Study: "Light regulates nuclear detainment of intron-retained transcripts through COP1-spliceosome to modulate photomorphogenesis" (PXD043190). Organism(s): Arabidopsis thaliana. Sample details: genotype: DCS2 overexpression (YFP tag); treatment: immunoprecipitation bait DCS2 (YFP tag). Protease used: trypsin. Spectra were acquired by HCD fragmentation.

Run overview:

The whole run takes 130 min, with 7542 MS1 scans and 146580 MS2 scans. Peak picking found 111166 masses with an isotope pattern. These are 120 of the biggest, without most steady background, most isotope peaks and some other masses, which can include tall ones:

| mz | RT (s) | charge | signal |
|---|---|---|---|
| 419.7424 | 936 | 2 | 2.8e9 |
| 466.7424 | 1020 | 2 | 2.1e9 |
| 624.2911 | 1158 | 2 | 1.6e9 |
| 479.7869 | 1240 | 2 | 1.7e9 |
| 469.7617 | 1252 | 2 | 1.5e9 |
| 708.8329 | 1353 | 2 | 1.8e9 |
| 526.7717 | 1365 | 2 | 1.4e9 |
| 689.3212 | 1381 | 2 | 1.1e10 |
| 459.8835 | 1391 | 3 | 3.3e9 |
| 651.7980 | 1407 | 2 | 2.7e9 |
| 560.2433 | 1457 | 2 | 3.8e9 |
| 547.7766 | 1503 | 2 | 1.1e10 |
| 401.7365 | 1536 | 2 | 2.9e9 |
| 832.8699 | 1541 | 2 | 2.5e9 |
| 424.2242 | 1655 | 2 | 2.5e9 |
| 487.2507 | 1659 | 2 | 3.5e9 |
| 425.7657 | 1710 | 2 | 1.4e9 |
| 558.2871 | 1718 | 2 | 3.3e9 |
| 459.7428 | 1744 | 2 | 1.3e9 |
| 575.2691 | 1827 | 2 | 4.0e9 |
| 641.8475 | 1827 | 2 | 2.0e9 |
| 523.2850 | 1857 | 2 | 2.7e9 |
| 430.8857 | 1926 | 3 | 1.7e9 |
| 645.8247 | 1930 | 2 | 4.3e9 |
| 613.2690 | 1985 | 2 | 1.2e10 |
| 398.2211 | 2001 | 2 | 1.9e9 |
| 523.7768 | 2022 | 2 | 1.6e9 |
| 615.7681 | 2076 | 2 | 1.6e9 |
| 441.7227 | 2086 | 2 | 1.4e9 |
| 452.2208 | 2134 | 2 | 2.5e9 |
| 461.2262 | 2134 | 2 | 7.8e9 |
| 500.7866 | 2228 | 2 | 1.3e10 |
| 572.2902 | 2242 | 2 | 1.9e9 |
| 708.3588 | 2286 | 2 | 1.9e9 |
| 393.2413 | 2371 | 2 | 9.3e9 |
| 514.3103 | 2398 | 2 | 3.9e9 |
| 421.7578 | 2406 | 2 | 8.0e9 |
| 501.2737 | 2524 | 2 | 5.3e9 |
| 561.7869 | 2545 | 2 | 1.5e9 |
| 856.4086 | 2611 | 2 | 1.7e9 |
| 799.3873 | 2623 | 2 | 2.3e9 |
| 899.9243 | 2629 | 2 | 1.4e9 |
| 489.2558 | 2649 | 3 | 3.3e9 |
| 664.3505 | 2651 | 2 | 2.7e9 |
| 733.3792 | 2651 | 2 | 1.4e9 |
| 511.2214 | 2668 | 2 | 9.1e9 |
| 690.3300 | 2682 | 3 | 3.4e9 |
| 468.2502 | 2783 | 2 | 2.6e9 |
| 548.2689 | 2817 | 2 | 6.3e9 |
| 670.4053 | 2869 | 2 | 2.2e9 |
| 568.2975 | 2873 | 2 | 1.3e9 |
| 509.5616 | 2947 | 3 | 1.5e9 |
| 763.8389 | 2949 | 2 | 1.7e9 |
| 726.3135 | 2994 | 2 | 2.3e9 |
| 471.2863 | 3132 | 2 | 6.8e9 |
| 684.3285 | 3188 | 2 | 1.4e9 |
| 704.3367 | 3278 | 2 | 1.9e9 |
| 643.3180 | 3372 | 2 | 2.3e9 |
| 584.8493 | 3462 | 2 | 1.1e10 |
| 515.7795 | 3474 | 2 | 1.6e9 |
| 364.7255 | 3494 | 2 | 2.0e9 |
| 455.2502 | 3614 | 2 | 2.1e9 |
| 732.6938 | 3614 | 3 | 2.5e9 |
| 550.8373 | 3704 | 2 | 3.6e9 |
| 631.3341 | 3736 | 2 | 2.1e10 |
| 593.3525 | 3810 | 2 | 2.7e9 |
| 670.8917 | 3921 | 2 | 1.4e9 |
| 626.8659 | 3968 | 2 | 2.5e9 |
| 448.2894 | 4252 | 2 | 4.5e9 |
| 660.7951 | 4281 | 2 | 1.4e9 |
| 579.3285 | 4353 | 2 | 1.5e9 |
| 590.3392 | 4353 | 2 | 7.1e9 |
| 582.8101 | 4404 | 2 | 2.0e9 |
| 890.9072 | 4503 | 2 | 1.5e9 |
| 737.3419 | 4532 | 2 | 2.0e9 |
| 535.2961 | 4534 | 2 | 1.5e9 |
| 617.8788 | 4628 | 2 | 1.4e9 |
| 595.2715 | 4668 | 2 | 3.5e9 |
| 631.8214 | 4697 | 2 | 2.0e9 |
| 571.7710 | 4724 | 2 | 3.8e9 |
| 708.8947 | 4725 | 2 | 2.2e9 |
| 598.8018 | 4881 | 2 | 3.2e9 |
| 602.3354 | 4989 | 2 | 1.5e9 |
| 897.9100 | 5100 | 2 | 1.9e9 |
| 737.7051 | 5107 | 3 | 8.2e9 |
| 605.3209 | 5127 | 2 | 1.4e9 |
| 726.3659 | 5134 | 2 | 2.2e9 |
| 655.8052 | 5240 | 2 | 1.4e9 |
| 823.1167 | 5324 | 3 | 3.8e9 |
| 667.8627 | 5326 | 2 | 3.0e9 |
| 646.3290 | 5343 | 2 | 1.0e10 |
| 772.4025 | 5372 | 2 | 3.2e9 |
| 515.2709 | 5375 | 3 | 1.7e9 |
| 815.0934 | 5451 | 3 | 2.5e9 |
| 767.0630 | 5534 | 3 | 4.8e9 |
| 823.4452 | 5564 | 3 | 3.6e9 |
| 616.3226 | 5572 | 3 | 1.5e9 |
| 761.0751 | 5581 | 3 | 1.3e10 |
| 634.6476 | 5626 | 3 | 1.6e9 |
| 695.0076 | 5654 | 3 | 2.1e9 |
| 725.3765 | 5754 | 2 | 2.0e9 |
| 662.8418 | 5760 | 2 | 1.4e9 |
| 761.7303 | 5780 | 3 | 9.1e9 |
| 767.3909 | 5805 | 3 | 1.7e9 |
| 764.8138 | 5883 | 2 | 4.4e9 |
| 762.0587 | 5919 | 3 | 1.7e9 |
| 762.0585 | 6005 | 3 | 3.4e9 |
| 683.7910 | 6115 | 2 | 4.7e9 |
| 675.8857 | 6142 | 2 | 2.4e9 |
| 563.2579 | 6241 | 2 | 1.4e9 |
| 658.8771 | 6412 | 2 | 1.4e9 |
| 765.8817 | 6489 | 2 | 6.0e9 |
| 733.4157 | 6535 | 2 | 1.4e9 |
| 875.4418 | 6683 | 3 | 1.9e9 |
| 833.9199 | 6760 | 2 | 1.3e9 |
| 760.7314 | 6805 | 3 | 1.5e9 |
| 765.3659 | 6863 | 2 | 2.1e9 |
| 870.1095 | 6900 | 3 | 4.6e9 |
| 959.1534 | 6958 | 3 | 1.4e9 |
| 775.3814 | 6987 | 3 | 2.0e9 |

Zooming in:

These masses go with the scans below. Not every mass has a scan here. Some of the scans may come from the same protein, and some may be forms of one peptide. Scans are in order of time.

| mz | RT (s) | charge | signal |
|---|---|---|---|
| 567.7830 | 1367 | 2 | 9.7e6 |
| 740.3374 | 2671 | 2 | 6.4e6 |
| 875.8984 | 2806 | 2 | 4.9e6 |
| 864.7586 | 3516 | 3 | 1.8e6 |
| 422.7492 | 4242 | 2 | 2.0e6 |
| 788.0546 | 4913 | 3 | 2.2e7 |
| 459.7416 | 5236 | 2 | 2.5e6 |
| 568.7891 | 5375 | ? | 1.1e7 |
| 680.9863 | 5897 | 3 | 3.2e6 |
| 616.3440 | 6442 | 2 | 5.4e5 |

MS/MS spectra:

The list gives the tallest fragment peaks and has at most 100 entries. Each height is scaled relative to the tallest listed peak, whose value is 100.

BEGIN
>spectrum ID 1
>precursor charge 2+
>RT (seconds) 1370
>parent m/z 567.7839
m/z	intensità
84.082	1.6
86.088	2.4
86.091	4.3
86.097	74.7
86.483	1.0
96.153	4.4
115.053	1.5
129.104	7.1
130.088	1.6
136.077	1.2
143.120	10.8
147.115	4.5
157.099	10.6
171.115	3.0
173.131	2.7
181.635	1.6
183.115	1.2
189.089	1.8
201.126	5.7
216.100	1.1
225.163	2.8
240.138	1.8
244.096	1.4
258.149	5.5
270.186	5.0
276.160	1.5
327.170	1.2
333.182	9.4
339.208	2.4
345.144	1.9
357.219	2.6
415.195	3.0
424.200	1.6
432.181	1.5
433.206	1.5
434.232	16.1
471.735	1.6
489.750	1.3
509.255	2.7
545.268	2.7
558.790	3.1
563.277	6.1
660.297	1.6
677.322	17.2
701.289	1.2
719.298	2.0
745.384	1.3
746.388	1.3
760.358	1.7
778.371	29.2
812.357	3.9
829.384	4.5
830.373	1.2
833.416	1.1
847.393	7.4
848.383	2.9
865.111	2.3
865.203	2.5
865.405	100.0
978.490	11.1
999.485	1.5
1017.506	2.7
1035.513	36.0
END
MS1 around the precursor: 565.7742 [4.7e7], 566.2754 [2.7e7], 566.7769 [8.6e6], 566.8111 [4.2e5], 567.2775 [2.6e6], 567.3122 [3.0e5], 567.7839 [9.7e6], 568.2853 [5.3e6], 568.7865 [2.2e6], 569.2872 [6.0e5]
Interpreted peaks:
147.12 y1
276.16 y2
333.18 y3
434.23 y4
563.28 y5
677.32 y6
778.37 y7
865.41 y8
433.21 y8++
978.49 y9
489.75 y9++
1035.51 y10
157.10 b2
270.19 b3
357.22 b4
130.09 y1-NH3
258.15 y2-H2O
545.27 y5-H2O
660.30 y6-NH3
760.36 y7-H2O
847.39 y8-H2O
848.38 y8-NH3
424.20 y8-H2O++
1017.51 y10-H2O
509.26 y10-H2O++
339.21 b4-H2O
129.10 a2
558.79 parent-H2O++
143.12 int GI-CO
171.12 int GI
173.13 int IS-CO
183.12 int IS-H2O
189.09 int ST
201.13 int IS
216.10 int TN
244.10 int NE
345.14 int TNE
432.18 int STNE
84.08 K-NH3 immonium
86.10 L/I immonium
Sequence: VGISTNETGEK (firm)

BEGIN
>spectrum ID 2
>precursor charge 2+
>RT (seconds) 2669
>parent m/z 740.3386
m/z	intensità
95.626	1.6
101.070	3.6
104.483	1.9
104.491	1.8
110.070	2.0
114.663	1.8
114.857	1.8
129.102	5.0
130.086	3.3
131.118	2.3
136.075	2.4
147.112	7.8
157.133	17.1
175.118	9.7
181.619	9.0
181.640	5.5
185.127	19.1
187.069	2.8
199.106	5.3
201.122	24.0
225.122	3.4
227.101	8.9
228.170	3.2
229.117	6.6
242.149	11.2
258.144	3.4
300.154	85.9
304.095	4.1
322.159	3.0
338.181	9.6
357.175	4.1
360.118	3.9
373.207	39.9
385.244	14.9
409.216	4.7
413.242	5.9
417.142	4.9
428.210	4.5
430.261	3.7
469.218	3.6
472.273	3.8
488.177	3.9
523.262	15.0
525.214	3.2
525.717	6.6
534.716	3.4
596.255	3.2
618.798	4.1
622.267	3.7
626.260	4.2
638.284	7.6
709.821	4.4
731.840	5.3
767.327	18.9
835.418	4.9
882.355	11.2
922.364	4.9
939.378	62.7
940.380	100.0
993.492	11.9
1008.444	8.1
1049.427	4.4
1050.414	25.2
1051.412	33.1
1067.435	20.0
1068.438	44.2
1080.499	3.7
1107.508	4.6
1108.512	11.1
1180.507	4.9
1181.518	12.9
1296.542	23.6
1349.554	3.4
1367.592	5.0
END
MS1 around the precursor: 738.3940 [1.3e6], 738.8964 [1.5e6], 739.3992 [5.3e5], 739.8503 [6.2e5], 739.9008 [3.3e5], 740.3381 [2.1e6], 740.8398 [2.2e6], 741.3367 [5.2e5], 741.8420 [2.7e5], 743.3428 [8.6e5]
Interpreted peaks:
175.12 y1
338.18 y2
409.22 y3
523.26 y4
638.28 y5
767.33 y6
882.36 y7
939.38 y8
1067.44 y9
1180.51 y10
185.13 b2
300.15 b3
413.24 b4
922.36 y8-NH3
1049.43 y9-H2O
1050.41 y9-NH3
525.21 y9-H2O++
525.72 y9-NH3++
1349.55 y12-NH3
940.38 b9-NH3
157.13 a2
385.24 a4
187.07 int AD
201.12 int DL-CO
229.12 int DL
242.15 int LQ
357.18 int DLQ
428.21 int ADLQ
101.07 Q immonium
136.08 Y immonium
1051.41 y9-NH3 13C
Sequence: LADLQGDEDNAYR (firm)

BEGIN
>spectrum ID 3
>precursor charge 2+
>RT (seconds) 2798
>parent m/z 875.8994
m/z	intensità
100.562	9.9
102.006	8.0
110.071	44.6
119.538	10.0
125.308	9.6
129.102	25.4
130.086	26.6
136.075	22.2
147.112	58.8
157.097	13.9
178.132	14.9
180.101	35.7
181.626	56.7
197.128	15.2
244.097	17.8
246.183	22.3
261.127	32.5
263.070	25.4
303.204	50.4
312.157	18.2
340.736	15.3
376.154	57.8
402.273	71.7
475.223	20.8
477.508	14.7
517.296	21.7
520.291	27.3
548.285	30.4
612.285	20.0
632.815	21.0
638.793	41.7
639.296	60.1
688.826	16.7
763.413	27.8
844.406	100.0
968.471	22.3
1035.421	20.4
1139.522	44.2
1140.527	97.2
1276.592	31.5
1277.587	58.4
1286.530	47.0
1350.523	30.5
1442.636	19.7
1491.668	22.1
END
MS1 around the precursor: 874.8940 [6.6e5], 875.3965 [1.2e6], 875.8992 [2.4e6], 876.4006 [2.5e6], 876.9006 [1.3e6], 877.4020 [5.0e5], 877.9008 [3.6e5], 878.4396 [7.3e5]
Interpreted peaks:
147.11 y1
246.18 y2
303.20 y3
402.27 y4
517.30 y5
1139.52 y11
1276.59 y12
638.79 y12++
261.13 b2
376.15 b3
475.22 b4
612.29 b5
129.10 y1-H2O
130.09 y1-NH3
197.13 b2-CH4SO
312.16 b3-CH4SO
548.29 b5-CH4SO
110.07 H immonium
136.08 Y immonium
639.30 y12++ 13C
Sequence: LM(ox)DVHGDYSAEDVGVK (firm)

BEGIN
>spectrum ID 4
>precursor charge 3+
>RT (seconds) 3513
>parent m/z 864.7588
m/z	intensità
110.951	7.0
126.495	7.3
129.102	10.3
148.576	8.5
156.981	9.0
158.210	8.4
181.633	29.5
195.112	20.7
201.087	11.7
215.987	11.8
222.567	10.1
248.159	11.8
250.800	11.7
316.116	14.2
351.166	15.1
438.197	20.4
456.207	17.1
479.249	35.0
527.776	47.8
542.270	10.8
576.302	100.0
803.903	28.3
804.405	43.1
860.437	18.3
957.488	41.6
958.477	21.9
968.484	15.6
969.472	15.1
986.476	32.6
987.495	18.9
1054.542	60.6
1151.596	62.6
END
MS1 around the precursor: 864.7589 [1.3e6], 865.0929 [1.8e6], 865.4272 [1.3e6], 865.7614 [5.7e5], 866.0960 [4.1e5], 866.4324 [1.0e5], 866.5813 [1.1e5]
Interpreted peaks:
248.16 y2
860.44 y8
957.49 y9
479.25 y9++
1054.54 y10
527.78 y10++
1151.60 y11
576.30 y11++
803.90 y16++
201.09 b2
316.12 b3
986.48 b9
542.27 b10++
129.10 y1-H2O
195.11 int PP
456.21 int PPSSS
804.41 y16++ 13C
Sequence: AEDIDKNISPPSSSPPPPSAEEVTK (good)

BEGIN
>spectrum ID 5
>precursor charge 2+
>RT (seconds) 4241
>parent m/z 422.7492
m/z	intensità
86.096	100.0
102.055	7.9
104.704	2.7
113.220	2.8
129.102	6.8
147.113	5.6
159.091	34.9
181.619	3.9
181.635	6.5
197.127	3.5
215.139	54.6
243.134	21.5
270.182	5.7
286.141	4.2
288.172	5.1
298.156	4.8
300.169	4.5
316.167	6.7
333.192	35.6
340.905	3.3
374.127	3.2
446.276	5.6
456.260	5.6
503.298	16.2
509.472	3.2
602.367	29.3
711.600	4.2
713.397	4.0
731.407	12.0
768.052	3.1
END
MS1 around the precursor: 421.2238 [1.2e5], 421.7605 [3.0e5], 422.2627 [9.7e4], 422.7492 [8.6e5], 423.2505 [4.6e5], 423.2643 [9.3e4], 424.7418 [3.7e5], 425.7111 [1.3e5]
Interpreted peaks:
147.11 y1
333.19 y2
446.28 y3
503.30 y4
602.37 y5
731.41 y6
243.13 b2
129.10 y1-H2O
316.17 y2-NH3
713.40 y6-H2O
215.14 a2
270.18 int VGL
286.14 int EVG
300.17 int LW
456.26 int VGLW
86.10 L/I immonium
102.06 E immonium
159.09 W immonium
Sequence: LEVGLWK (firm)

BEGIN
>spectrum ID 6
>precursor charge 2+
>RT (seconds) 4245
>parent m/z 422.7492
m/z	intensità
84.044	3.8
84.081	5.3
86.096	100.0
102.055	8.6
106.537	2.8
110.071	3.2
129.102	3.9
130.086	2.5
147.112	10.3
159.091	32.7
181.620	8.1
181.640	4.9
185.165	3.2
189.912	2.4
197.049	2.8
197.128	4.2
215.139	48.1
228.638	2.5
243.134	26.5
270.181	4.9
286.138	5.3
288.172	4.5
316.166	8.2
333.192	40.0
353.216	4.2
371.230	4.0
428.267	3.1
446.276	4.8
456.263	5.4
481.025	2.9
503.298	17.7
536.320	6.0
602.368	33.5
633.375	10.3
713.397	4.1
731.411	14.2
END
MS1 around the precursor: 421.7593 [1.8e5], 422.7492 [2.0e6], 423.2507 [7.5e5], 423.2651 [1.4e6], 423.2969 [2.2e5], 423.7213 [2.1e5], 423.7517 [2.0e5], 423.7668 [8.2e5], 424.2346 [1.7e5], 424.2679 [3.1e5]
Same precursor as scan 5 and at about the same time. Recurring here: scan 5's b2, y1, y2, y3, y4, y5 and y6.
Interpreted peaks:
147.11 y1
333.19 y2
446.28 y3
503.30 y4
602.37 y5
731.41 y6
243.13 b2
129.10 y1-H2O
130.09 y1-NH3
316.17 y2-NH3
428.27 y3-H2O
713.40 y6-H2O
215.14 a2
270.18 int VGL
286.14 int EVG
456.26 int VGLW
84.04 E-H2O immonium
84.08 K-NH3 immonium
86.10 L/I immonium
102.06 E immonium
159.09 W immonium
Sequence: LEVGLWK (firm)

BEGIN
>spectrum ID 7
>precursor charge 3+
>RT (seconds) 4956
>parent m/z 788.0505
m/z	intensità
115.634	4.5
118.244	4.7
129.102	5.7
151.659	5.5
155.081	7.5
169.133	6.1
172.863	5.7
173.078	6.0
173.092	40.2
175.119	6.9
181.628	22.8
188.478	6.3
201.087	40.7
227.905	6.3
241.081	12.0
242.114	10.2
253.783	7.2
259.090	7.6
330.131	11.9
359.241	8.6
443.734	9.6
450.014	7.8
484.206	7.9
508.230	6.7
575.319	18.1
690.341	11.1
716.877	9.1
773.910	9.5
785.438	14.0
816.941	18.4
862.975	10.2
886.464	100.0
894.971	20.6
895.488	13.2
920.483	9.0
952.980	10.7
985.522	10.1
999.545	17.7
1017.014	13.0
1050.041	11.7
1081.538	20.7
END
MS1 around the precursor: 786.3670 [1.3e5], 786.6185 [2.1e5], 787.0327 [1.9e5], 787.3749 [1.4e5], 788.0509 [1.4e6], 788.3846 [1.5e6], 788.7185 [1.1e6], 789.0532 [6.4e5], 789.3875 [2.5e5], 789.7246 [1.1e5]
Interpreted peaks:
175.12 y1
359.24 y3
575.32 y5
690.34 y6
886.46 y8
443.73 y8++
999.55 y9
716.88 y13++
816.94 y15++
894.97 y17++
1017.01 y19++
1081.54 y20++
201.09 b2
330.13 b3
173.09 a2
Sequence: AEEEDGVSLGTM(ox)KLPVDTDLAR (firm)

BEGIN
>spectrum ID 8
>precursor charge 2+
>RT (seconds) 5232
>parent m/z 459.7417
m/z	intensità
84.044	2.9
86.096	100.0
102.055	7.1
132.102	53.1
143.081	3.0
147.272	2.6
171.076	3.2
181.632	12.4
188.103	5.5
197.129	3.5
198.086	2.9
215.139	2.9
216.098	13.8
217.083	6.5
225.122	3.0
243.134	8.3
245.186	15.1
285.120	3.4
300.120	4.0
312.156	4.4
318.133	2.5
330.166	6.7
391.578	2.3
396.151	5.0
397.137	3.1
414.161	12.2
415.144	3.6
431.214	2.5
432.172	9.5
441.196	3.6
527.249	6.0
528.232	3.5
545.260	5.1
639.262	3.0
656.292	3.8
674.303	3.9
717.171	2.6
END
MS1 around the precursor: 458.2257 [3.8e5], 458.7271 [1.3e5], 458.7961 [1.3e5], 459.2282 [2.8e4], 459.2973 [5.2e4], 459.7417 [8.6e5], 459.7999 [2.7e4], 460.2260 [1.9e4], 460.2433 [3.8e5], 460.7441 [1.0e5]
Interpreted peaks:
132.10 y1
245.19 y2
217.08 b2
545.26 b5
674.30 b6
527.25 b5-H2O
528.23 b5-NH3
656.29 b6-H2O
318.13 a3
215.14 int EL-CO
225.12 int EL-H2O
243.13 int EL
84.04 E-H2O immonium
86.10 L/I immonium
102.06 E immonium
Sequence: TDEAKELL (good)

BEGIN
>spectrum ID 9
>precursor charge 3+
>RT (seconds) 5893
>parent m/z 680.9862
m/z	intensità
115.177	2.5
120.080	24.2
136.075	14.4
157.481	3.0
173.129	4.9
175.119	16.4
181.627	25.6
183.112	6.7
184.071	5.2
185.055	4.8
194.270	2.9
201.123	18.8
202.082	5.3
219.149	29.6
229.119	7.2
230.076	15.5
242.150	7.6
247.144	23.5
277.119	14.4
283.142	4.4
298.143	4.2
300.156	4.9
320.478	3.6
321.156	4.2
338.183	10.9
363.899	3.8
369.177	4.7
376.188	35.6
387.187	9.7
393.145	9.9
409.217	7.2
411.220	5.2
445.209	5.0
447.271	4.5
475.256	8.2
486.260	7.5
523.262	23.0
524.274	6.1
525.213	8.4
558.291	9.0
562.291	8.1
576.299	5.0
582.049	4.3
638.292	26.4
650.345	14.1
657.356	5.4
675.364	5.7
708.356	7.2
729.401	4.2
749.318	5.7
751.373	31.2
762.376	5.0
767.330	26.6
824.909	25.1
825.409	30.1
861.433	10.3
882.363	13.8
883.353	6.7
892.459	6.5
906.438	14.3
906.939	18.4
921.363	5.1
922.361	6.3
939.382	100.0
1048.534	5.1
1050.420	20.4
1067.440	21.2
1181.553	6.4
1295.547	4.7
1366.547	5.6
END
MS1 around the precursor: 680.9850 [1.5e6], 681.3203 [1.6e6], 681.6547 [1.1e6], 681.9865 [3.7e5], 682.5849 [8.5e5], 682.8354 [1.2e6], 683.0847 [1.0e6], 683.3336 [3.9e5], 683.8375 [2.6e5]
Against scan 2, the neutral mass is about 561.27 Da heavier. Recurring here: scan 2's y2, y3, y4, y5, y6, y7, y8 and y9. Shifted by that mass: that scan's b3 to 861.43 (b8 here).
Interpreted peaks:
175.12 y1
338.18 y2
409.22 y3
523.26 y4
638.29 y5
767.33 y6
882.36 y7
939.38 y8
1067.44 y9
1295.55 y11
247.14 b2
376.19 b3
475.26 b4
562.29 b5
675.36 b6
861.43 b8
321.16 y2-NH3
749.32 y6-H2O
921.36 y8-H2O
922.36 y8-NH3
1050.42 y9-NH3
525.21 y9-H2O++
657.36 b6-H2O
219.15 a2
173.13 int SL-CO
183.11 int SL-H2O
201.12 int SL
202.08 int DN-CO
229.12 int EV
230.08 int DN
242.15 int LQ
277.12 int FE
300.16 int LAD
387.19 int SLAD
120.08 F immonium
136.08 Y immonium
Sequence: VFEVSLADLQGDEDNAYR (firm)

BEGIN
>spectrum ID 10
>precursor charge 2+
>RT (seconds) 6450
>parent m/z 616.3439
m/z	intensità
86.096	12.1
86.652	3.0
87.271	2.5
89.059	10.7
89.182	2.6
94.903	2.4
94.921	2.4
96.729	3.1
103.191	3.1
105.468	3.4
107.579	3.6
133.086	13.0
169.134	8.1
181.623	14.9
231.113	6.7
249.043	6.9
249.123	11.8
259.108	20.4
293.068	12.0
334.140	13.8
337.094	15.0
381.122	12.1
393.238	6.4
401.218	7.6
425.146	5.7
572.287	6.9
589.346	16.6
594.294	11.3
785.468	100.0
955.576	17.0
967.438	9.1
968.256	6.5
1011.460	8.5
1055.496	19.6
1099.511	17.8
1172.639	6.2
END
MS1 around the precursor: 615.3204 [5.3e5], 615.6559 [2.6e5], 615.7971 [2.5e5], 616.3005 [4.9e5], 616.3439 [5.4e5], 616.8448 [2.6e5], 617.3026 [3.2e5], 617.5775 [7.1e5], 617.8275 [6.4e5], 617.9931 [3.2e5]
Interpreted peaks:
589.35 y5
785.47 y7
393.24 y7++
955.58 y9
334.14 b3
259.11 b2-H2O
249.12 a2
86.10 L/I immonium
Sequence: EFGLPVGIFPR (good)

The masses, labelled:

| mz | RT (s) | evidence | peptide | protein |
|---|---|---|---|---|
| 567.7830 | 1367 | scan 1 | VGISTNETGEK | hypothetical protein (A0A7G2EE86) |
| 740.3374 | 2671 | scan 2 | LADLQGDEDNAYR | RPS3AA |
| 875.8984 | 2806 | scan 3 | LM(ox)DVHGDYSAEDVGVK | RPS3AA |
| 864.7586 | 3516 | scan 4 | AEDIDKNISPPSSSPPPPSAEEVTK | hypothetical protein (A0A7G2EE86) |
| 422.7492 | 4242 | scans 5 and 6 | LEVGLWK | hypothetical protein (A0A7G2EE86) |
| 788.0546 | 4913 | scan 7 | AEEEDGVSLGTM(ox)KLPVDTDLAR | Uncharacterized protein At2g36145 (Q67XT7) |
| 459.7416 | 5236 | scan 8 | TDEAKELL | hypothetical protein (A0A7G2EE86) |
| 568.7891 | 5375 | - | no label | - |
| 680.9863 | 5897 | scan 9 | VFEVSLADLQGDEDNAYR | RPS3AA |
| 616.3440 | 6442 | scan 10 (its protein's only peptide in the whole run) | EFGLPVGIFPR | T16O11.17 (rests on one peptide) |

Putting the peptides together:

- Scans 1, 4, 5, 6 and 8: 4 peptides of hypothetical protein (AT9943_LOCUS7823, A0A7G2EE86). These scans cover residues 45-69, 73-79, 100-107 and 146-156 of its 891 residues.
- Scans 2, 3 and 9: 3 peptides of Small ribosomal subunit protein eS1z (RPS3AA, Q9CAV0). These scans cover residues 65-82 and 228-243 of its 262 residues.